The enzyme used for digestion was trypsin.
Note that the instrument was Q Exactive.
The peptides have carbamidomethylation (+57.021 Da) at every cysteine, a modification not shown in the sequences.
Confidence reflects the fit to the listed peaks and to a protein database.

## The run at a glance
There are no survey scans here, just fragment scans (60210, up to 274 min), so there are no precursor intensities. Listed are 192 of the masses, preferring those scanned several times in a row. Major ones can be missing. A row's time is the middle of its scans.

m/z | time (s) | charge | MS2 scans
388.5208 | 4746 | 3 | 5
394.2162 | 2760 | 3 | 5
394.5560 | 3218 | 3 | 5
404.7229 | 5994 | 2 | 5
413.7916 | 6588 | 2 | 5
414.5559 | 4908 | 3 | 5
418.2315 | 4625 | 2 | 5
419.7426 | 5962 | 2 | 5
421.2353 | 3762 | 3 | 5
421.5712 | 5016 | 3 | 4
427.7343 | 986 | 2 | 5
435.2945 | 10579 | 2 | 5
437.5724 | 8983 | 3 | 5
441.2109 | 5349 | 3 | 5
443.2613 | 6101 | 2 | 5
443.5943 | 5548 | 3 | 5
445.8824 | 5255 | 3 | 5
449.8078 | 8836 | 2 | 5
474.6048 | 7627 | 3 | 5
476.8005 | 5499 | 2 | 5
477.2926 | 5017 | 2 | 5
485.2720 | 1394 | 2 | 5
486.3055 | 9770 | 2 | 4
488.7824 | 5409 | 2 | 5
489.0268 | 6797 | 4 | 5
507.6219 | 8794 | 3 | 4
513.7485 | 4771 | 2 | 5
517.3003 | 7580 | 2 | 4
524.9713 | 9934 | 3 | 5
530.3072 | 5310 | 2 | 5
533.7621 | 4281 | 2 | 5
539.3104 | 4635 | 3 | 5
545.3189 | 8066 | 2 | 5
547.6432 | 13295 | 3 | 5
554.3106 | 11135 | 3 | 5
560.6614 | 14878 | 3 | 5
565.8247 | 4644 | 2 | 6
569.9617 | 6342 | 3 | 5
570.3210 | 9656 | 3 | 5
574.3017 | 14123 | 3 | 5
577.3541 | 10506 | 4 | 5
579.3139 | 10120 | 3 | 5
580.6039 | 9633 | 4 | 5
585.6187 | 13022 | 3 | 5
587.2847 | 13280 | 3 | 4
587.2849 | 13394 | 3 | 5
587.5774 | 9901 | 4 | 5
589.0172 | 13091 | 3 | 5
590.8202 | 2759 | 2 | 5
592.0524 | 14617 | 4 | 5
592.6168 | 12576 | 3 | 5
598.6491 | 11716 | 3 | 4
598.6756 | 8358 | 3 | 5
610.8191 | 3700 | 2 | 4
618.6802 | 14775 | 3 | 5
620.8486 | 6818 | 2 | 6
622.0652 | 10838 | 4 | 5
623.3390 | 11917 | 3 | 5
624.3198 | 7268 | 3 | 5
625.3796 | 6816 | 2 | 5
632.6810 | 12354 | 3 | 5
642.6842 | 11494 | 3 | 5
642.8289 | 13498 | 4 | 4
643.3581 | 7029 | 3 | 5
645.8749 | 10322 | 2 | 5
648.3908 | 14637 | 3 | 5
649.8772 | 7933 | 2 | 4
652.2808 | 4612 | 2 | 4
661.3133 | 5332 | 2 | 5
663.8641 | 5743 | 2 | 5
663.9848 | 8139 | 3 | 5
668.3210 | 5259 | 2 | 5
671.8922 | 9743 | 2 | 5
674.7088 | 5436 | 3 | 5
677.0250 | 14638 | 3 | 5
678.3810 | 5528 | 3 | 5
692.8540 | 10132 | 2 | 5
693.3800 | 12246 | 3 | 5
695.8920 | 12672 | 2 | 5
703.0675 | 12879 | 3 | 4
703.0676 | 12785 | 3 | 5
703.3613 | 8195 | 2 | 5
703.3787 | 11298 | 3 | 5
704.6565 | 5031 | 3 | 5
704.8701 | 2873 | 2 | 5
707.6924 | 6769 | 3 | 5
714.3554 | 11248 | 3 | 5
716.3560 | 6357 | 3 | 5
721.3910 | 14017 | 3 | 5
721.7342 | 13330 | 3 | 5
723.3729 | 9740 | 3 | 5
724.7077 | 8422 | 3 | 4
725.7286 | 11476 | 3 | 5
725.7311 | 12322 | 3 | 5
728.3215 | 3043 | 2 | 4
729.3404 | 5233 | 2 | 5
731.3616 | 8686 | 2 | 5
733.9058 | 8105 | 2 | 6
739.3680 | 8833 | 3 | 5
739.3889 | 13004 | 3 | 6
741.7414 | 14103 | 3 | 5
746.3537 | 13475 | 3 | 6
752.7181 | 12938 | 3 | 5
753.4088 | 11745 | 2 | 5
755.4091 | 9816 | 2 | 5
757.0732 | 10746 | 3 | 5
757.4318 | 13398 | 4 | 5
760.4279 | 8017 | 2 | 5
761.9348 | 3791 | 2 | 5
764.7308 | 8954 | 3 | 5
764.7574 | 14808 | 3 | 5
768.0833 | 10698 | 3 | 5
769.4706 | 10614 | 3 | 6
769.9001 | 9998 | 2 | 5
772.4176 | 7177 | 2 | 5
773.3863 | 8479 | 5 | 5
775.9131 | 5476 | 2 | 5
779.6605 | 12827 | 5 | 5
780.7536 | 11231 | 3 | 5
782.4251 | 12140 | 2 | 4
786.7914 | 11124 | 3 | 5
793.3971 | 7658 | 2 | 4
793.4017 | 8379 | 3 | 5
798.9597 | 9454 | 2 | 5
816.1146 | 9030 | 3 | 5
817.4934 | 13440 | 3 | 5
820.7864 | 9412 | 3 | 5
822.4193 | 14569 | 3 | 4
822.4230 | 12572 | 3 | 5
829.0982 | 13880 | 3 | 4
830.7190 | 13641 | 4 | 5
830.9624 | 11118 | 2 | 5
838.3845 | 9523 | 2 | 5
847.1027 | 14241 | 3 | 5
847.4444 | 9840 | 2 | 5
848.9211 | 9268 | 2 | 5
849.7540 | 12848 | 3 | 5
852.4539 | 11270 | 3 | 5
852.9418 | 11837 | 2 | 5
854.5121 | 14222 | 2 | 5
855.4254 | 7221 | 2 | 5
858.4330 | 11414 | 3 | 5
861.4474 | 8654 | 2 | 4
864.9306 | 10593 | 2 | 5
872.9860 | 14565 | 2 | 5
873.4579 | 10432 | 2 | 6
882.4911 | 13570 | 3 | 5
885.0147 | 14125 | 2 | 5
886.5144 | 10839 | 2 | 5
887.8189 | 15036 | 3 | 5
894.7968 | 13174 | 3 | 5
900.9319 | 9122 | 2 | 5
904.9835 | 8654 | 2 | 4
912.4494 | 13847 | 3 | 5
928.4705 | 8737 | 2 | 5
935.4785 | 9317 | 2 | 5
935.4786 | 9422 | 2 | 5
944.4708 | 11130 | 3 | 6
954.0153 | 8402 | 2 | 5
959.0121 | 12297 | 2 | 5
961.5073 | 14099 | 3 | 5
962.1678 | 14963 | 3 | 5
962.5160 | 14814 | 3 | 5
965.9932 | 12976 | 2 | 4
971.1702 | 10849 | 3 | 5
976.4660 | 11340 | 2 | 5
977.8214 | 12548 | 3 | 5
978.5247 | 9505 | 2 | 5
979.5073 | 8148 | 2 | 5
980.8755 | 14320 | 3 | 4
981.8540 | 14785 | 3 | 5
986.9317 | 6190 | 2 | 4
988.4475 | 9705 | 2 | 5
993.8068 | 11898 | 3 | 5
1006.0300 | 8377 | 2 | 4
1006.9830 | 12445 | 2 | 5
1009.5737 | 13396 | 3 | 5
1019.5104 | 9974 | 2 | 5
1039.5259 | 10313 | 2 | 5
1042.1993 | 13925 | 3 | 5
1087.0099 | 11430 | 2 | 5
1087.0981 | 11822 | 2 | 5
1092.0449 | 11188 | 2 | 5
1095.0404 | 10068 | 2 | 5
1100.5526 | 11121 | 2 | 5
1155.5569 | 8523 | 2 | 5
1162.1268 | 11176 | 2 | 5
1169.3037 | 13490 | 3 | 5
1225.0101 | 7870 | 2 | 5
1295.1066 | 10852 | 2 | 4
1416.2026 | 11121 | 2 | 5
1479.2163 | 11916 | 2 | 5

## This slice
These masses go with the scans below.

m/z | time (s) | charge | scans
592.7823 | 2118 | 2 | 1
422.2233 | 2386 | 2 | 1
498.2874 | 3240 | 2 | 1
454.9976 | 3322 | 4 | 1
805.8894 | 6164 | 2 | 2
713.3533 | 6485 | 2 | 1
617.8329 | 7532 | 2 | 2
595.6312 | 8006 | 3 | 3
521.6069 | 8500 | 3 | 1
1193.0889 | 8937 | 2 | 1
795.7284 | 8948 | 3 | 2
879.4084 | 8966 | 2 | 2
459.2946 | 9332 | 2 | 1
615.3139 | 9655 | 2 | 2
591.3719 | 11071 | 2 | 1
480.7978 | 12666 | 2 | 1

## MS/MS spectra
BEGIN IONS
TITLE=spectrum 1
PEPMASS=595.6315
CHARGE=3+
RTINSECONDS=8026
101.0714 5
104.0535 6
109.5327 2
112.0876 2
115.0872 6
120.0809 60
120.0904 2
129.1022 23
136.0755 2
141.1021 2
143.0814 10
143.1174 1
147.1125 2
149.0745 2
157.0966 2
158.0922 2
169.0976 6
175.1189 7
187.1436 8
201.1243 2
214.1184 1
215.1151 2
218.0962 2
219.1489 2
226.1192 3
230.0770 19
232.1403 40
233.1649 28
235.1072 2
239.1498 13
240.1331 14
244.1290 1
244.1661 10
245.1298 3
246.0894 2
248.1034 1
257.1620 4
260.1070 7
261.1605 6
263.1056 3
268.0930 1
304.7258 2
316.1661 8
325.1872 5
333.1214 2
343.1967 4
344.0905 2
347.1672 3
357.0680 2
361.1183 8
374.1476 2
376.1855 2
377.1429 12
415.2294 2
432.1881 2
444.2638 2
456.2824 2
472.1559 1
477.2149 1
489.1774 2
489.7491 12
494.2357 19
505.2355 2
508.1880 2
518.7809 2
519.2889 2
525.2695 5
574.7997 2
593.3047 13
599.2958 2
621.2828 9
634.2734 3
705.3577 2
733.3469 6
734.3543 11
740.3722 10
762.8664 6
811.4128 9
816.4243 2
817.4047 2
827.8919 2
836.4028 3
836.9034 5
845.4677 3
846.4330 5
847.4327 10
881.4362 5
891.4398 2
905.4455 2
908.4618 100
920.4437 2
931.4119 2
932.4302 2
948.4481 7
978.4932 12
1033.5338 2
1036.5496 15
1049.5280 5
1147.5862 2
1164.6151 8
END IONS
Ions assigned:
mz,ion
175.1189,y1 +R
232.1403,y2 +G
347.1672,y3 +D
494.2357,y4 +F
593.3047,y5 +V
740.3722,y6 +F
811.4128,y7 +A
908.4618,y8 +P
1036.5496,y9 +K
518.7809,y9++
1164.6151,y10 +Q
705.3577,y12++ +NM
762.8664,y13++ +D
836.4028,y14++ +F
261.1605,b2 +IF
376.1855,b3 +D
158.0922,y1-NH3
215.1151,y2-NH3
891.4398,y8-NH3
1147.5862,y10-NH3
827.8919,y14-NH3++
233.1649,a2
141.1021,int. PA-CO
169.0976,int. PA
218.0962,int. NM-CO
230.0770,int. DN
246.0894,int. NM
257.1620,int. QK
260.1070,int. MQ
316.1661,int. PAF
361.1183,int. DNM
374.1476,int. NMQ
377.1429,int. FDN
444.2638,int. KPAF
489.1774,int. DNMQ
508.1880,int. FDNM
101.0714,imm Q
104.0535,imm M
112.0876,imm R-NH3
120.0809,imm F
836.9034,y14++ iso1
Possible peptides:
#1 IFDNMQKPAFVFDGR - 99%

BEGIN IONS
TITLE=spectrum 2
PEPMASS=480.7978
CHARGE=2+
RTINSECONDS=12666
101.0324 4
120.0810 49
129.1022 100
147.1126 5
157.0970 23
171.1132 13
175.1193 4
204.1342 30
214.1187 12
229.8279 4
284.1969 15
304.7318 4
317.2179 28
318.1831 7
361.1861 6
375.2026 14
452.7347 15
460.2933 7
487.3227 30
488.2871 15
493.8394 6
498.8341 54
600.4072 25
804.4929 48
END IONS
Ions assigned:
mz,ion
147.1126,y1 +K
204.1342,y2 +G
317.2179,y3 +I
487.3227,y5 +GL
600.4072,y6 +L
804.4929,y8 +GF
157.0970,b1 +(carb)-I
214.1187,b2 +G
361.1861,b3 +F
129.1022,a1
171.1132,int. LG
284.1969,int. LGL
318.1831,int. GFL
375.2026,int. GFLG
120.0810,imm F
Possible peptides:
#1 (carb)-IGFLGLIGK - 85%
#2 another sequence or form - 15%

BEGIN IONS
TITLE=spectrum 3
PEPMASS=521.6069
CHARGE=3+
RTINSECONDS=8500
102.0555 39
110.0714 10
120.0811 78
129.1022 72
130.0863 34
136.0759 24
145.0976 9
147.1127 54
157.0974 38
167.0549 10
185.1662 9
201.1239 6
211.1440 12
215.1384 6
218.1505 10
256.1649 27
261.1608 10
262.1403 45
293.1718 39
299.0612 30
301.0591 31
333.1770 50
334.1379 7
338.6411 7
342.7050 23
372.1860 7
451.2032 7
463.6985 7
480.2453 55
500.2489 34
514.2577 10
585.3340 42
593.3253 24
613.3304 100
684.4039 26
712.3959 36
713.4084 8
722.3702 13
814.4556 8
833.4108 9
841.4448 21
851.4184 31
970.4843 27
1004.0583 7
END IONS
Ions assigned:
mz,ion
147.1127,y1 +K
262.1403,y2 +D
333.1770,y3 +A
480.2453,y4 +F
593.3253,y5 +L
722.3702,y6 +E
851.4184,y7 +E
500.2489,b4
613.3304,b5 +L
712.3959,b6 +V
841.4448,b7 +E
970.4843,b8 +E
129.1022,y1-H2O
130.0863,y1-NH3
833.4108,y7-H2O
585.3340,a5
684.4039,a6
261.1608,int. LF
334.1379,int. FAD
102.0555,imm E
120.0811,imm F
Possible peptides:
#1 VDRELVEELFADK - 99%

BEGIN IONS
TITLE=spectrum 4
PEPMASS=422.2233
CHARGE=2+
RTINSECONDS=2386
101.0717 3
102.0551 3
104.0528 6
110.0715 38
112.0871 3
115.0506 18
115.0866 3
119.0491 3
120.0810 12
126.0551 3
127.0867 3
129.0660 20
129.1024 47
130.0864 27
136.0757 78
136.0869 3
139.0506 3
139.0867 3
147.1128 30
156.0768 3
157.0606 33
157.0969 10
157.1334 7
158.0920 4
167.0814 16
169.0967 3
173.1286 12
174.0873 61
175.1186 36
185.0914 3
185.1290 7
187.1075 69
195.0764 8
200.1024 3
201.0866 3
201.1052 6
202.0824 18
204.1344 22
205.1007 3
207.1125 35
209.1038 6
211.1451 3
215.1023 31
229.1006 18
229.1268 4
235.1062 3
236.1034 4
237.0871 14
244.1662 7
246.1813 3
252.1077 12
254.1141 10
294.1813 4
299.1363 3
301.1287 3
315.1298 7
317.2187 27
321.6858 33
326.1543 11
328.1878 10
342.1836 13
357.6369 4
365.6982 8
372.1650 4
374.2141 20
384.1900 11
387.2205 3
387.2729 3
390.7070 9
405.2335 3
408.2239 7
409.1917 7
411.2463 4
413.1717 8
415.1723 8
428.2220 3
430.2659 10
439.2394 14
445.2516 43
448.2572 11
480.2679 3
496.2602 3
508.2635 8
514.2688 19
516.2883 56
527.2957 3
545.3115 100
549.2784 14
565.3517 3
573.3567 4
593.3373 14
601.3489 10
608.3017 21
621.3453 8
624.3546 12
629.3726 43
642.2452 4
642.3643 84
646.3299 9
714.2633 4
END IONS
Ions assigned:
mz,ion
147.1128,y1 +K
204.1344,y2 +G
317.2187,y3 +L
448.2572,y4 +M
545.3115,y5 +P
642.3643,y6 +P
321.6858,y6++
202.0824,b2 +NS
299.1363,b3 +P
129.1024,y1-H2O
130.0864,y1-NH3
187.1075,y2-NH3
174.0873,a2
326.1543,int. PPM
342.1836,int. PML
439.2394,int. PPML
496.2602,int. PPMLG
104.0528,imm M
Possible peptides:
#1 NSPPMLGK - 99%

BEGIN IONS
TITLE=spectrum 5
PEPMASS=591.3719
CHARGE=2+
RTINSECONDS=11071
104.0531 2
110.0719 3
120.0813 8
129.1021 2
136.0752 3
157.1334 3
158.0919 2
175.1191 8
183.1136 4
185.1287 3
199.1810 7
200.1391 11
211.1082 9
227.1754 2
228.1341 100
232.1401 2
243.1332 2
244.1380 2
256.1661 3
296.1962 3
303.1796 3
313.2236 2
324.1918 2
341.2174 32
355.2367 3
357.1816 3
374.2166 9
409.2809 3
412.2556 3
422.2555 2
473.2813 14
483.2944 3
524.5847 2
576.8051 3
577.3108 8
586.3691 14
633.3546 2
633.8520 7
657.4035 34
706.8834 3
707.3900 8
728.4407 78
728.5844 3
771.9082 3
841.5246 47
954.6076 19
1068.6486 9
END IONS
Ions assigned:
mz,ion
175.1191,y1 +R
232.1401,y2 +G
303.1796,y3 +A
374.2166,y4 +A
473.2813,y5 +V
586.3691,y6 +L
657.4035,y7 +A
728.4407,y8 +A
841.5246,y9 +I
954.6076,y10 +I
1068.6486,y11 +N
228.1341,b2 +IN
341.2174,b3 +I
158.0919,y1-NH3
211.1082,b2-NH3
324.1918,b3-NH3
200.1391,a2
313.2236,a3
157.1334,int. IA-CO
185.1287,int. IA
199.1810,int. II-CO
227.1754,int. II
256.1661,int. IAA
355.2367,int. AALV
412.2556,int. NIIA
Possible peptides:
#1 INIIAALVAAGR - 99%

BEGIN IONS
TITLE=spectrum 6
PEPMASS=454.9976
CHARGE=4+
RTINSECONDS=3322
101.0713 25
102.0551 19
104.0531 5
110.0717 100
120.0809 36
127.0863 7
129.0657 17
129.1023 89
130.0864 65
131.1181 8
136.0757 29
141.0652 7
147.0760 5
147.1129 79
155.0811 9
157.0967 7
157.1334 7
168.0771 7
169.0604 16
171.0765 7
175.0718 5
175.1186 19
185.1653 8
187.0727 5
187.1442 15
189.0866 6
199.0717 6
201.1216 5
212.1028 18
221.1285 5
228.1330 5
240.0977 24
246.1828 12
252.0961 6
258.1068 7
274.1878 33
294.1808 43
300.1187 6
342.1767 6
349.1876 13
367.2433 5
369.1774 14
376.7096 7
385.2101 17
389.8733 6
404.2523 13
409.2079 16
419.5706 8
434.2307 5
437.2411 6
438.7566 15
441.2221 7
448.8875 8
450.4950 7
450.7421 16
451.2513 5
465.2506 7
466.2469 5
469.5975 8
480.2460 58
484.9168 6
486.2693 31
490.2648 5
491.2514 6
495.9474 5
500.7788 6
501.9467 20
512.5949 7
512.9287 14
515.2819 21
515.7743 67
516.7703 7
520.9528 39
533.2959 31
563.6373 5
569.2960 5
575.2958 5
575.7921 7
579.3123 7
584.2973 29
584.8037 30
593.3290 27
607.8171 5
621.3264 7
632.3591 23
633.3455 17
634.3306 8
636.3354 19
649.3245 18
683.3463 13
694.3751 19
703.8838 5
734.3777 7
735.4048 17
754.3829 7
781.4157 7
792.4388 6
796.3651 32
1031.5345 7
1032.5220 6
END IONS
Ions assigned:
mz,ion
147.1129,y1 +K
246.1828,y2 +V
404.2523,y4 +GT
533.2959,y5 +E
632.3591,y6 +V
385.2101,y7++ +H
569.2960,y11++
703.8838,y13++ +LR
469.5975,y13+++
501.9467,y14+++ +P
520.9528,y15+++ +G
563.6373,y17+++ +GA
129.1023,y1-H2O
130.0864,y1-NH3
515.2819,y5-H2O
168.0771,b2-H2O
169.0604,b2-NH3
240.0977,b3-NH3
1031.5345,b11-NH3
515.7743,b11-H2O++
584.2973,b12-H2O++
584.8037,b12-NH3++
634.3306,b13-NH3++
101.0713,a1
450.4950,precursor-H2O++++
450.7421,precursor-NH3++++
127.0863,int. GP-CO
129.0657,int. GA
155.0811,int. GP
157.0967,int. GV
187.0727,int. EG
201.1216,int. TV
367.2433,int. PLR
369.1774,int. PGVD
102.0551,imm E
110.0717,imm H
Possible peptides:
#1 QGAGPLRPGVDHVEGTVK - 99%

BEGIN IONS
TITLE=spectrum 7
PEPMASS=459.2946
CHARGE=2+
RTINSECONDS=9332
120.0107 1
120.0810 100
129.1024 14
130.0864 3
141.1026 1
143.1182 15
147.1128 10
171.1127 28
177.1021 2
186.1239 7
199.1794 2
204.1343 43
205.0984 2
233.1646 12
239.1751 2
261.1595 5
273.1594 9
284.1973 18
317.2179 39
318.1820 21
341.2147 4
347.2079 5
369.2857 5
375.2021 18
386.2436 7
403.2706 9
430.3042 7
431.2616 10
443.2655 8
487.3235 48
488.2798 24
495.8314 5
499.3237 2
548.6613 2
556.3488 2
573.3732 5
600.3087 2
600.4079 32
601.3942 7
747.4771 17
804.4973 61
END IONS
Against scan 2, the neutral mass is about 43.01 Da lighter. The peaks in common include that scan's y1, y2, y3, y5, y6 and y8. Moved by the same mass: scan 2's b2 to 171.1127, b3 to 318.1820.
Ions assigned:
mz,ion
147.1128,y1 +K
204.1343,y2 +G
317.2179,y3 +I
430.3042,y4 +L
487.3235,y5 +G
600.4079,y6 +L
747.4771,y7 +F
804.4973,y8 +G
171.1127,b2 +IG
318.1820,b3 +F
431.2616,b4 +L
129.1024,y1-H2O
130.0864,y1-NH3
186.1239,y2-H2O
143.1182,a2
403.2706,a4
177.1021,int. GF-CO
205.0984,int. GF
233.1646,int. FL-CO
261.1595,int. FL
284.1973,int. LGL
375.2021,int. GFLG
120.0810,imm F
Possible peptides:
#1 IGFLGLIGK - 99%

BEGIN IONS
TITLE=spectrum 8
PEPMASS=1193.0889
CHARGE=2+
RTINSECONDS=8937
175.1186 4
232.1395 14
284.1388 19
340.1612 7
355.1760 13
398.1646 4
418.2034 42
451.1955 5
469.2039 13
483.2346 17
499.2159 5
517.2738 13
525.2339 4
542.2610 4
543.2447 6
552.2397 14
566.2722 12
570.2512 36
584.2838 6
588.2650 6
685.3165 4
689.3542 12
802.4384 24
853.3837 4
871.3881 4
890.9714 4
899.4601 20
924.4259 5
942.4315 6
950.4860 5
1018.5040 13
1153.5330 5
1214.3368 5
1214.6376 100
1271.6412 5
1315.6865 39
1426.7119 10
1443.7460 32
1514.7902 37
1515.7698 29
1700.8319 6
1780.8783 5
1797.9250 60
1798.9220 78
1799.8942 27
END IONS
Ions assigned:
mz,ion
175.1186,y1 +R
232.1395,y2 +G
418.2034,y4 +GE
517.2738,y5 +V
689.3542,y7 +TA
802.4384,y8 +L
1018.5040,y10 +TD
1214.6376,y12 +PV
1315.6865,y13 +T
1443.7460,y14 +Q
1514.7902,y15 +A
1700.8319,y16 +W
1797.9250,y17 +P
899.4601,y17++
588.2650,b7
685.3165,b8 +P
871.3881,b9 +W
942.4315,b10 +A
1426.7119,y14-NH3
1780.8783,y17-NH3
340.1612,b5-H2O
469.2039,b6-H2O
570.2512,b7-H2O
853.3837,b9-H2O
924.4259,b10-H2O
1153.5330,b12-H2O
284.1388,int. PW
355.1760,int. PWA
483.2346,int. PWAQ
584.2838,int. PWAQT
1798.9220,y17 iso1
Possible peptides:
#1 AAGGTETPWAQTPVTDLTAVGEGR - 99%

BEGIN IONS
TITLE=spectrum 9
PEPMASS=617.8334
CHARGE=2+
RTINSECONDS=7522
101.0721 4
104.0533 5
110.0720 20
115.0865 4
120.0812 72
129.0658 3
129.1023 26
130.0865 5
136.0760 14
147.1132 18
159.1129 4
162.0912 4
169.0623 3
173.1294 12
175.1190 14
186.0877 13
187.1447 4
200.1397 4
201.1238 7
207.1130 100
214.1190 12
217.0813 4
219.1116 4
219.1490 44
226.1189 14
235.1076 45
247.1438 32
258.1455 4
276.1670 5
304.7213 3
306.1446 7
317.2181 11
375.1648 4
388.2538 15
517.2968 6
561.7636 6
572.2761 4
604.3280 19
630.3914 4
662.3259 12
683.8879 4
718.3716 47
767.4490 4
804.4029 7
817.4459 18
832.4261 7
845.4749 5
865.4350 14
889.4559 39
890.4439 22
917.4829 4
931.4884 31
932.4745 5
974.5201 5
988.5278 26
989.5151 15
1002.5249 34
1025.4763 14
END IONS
Ions assigned:
mz,ion
175.1190,y1 +R
276.1670,y2 +T
662.3259,y5 +AWE
832.4261,y7 +GL
889.4559,y8 +G
988.5278,y9 +V
247.1438,b2 +VF
219.1490,a2
214.1190,int. VGG
120.0812,imm F
Possible peptides:
#1 VFVGGLAWETR - 99%

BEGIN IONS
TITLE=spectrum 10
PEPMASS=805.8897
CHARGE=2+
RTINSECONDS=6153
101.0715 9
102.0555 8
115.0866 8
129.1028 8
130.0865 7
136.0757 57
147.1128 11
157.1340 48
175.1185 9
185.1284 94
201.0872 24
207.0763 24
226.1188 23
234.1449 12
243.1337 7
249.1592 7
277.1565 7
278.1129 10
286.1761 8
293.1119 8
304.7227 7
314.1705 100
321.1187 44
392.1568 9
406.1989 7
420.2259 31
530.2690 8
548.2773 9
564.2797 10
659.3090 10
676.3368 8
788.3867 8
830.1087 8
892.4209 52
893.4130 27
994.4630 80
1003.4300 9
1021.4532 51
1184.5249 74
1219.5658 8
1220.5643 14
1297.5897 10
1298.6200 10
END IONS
Ions assigned:
mz,ion
147.1128,y1 +K
234.1449,y2 +S
420.2259,y3 +W
548.2773,y4 +Q
676.3368,y5 +Q
892.4209,y7 +SE
1021.4532,y8 +E
1184.5249,y9 +Y
1297.5897,y10 +L
185.1284,b2 +LA
314.1705,b3 +E
129.1028,y1-H2O
130.0865,y1-NH3
530.2690,y4-H2O
659.3090,y5-NH3
1003.4300,y8-H2O
788.3867,b7-H2O
157.1340,a2
286.1761,a3
201.0872,int. AE
243.1337,int. EL
249.1592,int. LY-CO
277.1565,int. LY
293.1119,int. YE
406.1989,int. ELY
101.0715,imm Q
102.0555,imm E
136.0757,imm Y
Possible peptides:
#1 LAELYESEQQWSK - 99%

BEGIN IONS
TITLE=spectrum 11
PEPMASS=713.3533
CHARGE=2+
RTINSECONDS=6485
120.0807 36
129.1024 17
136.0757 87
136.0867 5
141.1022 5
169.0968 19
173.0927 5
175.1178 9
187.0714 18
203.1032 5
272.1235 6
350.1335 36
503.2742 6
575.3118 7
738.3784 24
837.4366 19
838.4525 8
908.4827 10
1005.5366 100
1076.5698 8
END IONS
Ions assigned:
mz,ion
175.1178,y1 +R
575.3118,y5
738.3784,y6 +Y
837.4366,y7 +V
908.4827,y8 +A
1005.5366,y9 +P
503.2742,y9++
1076.5698,y10 +A
187.0714,b2 +GE
350.1335,b3 +Y
141.1022,int. AP-CO
169.0968,int. AP
136.0757,imm Y
Possible peptides:
#1 GEYAPAVYSALER - 99%

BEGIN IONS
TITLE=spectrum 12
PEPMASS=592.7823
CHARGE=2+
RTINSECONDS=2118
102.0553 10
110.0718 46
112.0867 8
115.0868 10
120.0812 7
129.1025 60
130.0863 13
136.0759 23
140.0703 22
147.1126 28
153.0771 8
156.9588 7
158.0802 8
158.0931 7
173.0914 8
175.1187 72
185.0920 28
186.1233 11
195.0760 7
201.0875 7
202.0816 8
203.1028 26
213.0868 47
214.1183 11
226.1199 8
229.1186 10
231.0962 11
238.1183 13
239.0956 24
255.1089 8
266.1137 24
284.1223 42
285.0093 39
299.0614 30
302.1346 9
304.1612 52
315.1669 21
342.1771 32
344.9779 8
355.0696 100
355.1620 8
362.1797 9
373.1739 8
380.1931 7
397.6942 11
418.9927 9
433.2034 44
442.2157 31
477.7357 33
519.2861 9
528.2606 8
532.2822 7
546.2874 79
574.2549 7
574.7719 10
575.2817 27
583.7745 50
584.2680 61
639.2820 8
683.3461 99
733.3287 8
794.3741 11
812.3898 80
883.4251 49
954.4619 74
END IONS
Ions assigned:
mz,ion
175.1187,y1 +R
304.1612,y2 +E
433.2034,y3 +E
546.2874,y4 +L
683.3461,y5 +H
342.1771,y5++
812.3898,y6 +E
883.4251,y7 +A
442.2157,y7++
954.4619,y8 +A
477.7357,y8++
528.2606,y9++ +T
231.0962,b2 +ET
302.1346,b3 +A
373.1739,b4 +A
158.0931,y1-NH3
794.3741,y6-H2O
397.6942,y6-H2O++
213.0868,b2-H2O
284.1223,b3-H2O
355.1620,b4-H2O
102.0553,a1
203.1028,a2
583.7745,precursor-H2O++
584.2680,precursor-NH3++
173.0914,int. TA
201.0875,int. AE
362.1797,int. EHL-H2O
380.1931,int. EHL
110.0718,imm H
112.0867,imm R-NH3
Possible peptides:
#1 ETAAEHLEER - 99%

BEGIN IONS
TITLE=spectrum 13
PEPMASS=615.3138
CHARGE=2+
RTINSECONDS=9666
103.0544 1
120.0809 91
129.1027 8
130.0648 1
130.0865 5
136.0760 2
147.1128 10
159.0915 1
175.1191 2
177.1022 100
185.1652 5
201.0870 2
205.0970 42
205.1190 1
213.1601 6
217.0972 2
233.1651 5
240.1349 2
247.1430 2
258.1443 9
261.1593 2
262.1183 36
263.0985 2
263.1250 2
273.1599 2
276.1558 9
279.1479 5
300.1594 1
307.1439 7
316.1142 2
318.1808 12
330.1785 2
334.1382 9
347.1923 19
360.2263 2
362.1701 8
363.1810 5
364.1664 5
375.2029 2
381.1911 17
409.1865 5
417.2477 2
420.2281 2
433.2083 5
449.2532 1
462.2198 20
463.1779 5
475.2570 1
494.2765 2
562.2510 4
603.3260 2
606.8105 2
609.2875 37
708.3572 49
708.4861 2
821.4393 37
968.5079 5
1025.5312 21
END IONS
Ions assigned: none made
Possible peptides: unidentified

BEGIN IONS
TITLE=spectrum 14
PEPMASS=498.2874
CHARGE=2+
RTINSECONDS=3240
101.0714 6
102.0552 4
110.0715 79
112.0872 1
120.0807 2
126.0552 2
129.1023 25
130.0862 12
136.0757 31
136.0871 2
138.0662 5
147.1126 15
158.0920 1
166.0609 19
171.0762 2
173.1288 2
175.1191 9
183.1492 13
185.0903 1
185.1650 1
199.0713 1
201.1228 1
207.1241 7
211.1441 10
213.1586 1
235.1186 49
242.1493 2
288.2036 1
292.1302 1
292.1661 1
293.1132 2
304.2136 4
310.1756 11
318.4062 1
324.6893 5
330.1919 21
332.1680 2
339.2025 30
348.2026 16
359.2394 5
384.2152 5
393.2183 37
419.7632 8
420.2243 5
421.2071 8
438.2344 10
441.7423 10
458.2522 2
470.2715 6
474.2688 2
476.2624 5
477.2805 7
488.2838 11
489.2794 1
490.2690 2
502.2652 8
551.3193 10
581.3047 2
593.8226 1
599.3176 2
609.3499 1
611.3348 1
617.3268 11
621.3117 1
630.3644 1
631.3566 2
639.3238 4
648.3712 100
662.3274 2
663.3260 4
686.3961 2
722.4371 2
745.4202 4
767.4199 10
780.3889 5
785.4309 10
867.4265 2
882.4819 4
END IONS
Ions assigned:
mz,ion
147.1126,y1 +K
310.1756,y2 +Y
438.2344,y3 +Q
551.3193,y4 +L
648.3712,y5 +P
324.6893,y5++
785.4309,y6 +H
393.2183,y6++
882.4819,y7 +P
441.7423,y7++
211.1441,b2 +LP
348.2026,b3 +H
686.3961,b6 +PLQ
129.1023,y1-H2O
130.0862,y1-NH3
292.1661,y2-H2O
420.2243,y3-H2O
421.2071,y3-NH3
330.1919,b3-H2O
183.1492,a2
489.2794,precursor-H2O++
207.1241,int. PH-CO
235.1186,int. PH
242.1493,int. LQ
292.1302,int. QY
339.2025,int. PLQ
476.2624,int. HPLQ
502.2652,int. PLQY
101.0714,imm Q
110.0715,imm H
136.0757,imm Y
Possible peptides:
#1 LPHPLQYK - 99%

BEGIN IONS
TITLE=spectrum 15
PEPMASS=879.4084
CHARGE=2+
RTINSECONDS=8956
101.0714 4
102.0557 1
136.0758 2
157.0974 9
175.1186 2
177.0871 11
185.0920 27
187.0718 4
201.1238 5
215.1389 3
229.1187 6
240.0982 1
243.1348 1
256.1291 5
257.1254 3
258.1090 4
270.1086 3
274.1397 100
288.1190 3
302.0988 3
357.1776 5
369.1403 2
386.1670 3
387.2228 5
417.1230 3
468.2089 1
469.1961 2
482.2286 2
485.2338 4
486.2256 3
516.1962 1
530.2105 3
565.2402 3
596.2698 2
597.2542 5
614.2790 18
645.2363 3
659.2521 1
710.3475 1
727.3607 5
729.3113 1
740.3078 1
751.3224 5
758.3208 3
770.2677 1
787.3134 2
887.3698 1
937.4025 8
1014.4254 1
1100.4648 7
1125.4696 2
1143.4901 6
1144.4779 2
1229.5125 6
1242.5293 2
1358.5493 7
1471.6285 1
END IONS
Ions assigned:
mz,ion
177.0871,y2 +SA
274.1397,y3 +P
387.2228,y4 +I
229.1187,b2 +DL
357.1776,b3 +Q
485.2338,b4 +Q
614.2790,b5 +E
727.3607,b6 +I
1014.4254,b9 +DDG
1143.4901,b10 +E
1242.5293,b11 +V
256.1291,y3-H2O
468.2089,b4-NH3
596.2698,b5-H2O
597.2542,b5-NH3
1125.4696,b10-H2O
201.1238,a2
157.0974,int. PS-CO
185.0920,int. PS
215.1389,int. EI-CO
240.0982,int. QE-H2O
243.1348,int. EI
257.1254,int. QQ
258.1090,int. QE
302.0988,int. DGE
386.1670,int. QQE
417.1230,int. DDGE
101.0714,imm Q
102.0557,imm E
Possible peptides:
#1 DLQQEIDDGEVEIPSA - 99%
Likely interfering peptide: GETLEEYWWCTER/2 at m/z 879.88, with y1 175.1186, b2 187.0718, b3 288.1190, y4 565.2402, y5 751.3224, y6 937.4025, y7 1100.4648, y8 1229.5125, y9 1358.5493, y10 1471.6285

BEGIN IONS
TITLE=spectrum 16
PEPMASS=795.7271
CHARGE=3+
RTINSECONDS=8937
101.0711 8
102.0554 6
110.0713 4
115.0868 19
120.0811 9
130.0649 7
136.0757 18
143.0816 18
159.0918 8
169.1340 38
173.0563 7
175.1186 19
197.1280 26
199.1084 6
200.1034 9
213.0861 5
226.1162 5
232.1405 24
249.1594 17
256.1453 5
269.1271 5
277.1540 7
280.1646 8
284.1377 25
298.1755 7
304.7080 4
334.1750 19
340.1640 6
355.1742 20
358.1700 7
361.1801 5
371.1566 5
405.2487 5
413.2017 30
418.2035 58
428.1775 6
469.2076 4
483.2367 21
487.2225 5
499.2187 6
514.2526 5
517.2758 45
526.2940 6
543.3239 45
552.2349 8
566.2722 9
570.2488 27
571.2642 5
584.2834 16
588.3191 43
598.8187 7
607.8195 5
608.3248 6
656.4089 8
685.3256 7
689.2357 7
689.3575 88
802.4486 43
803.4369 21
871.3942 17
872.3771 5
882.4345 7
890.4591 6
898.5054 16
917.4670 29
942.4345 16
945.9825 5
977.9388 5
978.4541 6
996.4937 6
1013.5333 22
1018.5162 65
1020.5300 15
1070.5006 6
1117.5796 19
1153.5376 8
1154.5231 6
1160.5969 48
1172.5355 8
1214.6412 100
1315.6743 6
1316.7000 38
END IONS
Same neutral mass as scan 8, in a different charge state and at about the same time. Recurring here: scan 8's y2, y4, y5, y7, y8, y10, y12 and y13.
Ions assigned:
mz,ion
175.1186,y1 +R
232.1405,y2 +G
361.1801,y3 +E
418.2035,y4 +G
517.2758,y5 +V
588.3191,y6 +A
689.3575,y7 +T
802.4486,y8 +L
917.4670,y9 +D
1018.5162,y10 +T
1117.5796,y11 +V
1214.6412,y12 +P
607.8195,y12++
1315.6743,y13 +T
143.0816,b2 +AA
200.1034,b3 +G
358.1700,b5 +GT
487.2225,b6 +E
685.3256,b8 +TP
871.3942,b9 +W
942.4345,b10 +A
1070.5006,b11 +Q
598.8187,y12-H2O++
890.4591,y17-H2O++
340.1640,b5-H2O
469.2076,b6-H2O
570.2488,b7-H2O
1153.5376,b12-H2O
1154.5231,b12-NH3
115.0868,a2
169.1340,int. PV-CO
197.1280,int. PV
199.1084,int. TP
256.1453,int. PW-CO
280.1646,int. TPV-H2O
284.1377,int. PW
298.1755,int. TPV
355.1742,int. PWA
413.2017,int. PVTD
483.2367,int. PWAQ
584.2834,int. PWAQT
101.0711,imm Q
102.0554,imm E
159.0918,imm W
608.3248,y12++ iso1
Possible peptides:
#1 AAGGTETPWAQTPVTDLTAVGEGR - 99%

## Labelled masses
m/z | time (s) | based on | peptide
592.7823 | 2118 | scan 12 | ETAAEHLEER
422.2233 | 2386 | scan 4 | NSPPMLGK
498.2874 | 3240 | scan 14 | LPHPLQYK
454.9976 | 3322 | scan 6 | QGAGPLRPGVDHVEGTVK
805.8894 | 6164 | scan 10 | LAELYESEQQWSK
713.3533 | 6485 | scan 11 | GEYAPAVYSALER
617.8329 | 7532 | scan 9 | VFVGGLAWETR
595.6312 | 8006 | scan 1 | IFDNMQKPAFVFDGR
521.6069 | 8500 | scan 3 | VDRELVEELFADK
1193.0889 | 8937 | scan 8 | AAGGTETPWAQTPVTDLTAVGEGR
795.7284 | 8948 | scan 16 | AAGGTETPWAQTPVTDLTAVGEGR
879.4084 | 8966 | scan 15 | DLQQEIDDGEVEIPSA
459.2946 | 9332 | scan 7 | IGFLGLIGK
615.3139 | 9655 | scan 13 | unlabelled
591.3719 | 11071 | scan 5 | INIIAALVAAGR
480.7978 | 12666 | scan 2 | (carb)-IGFLGLIGK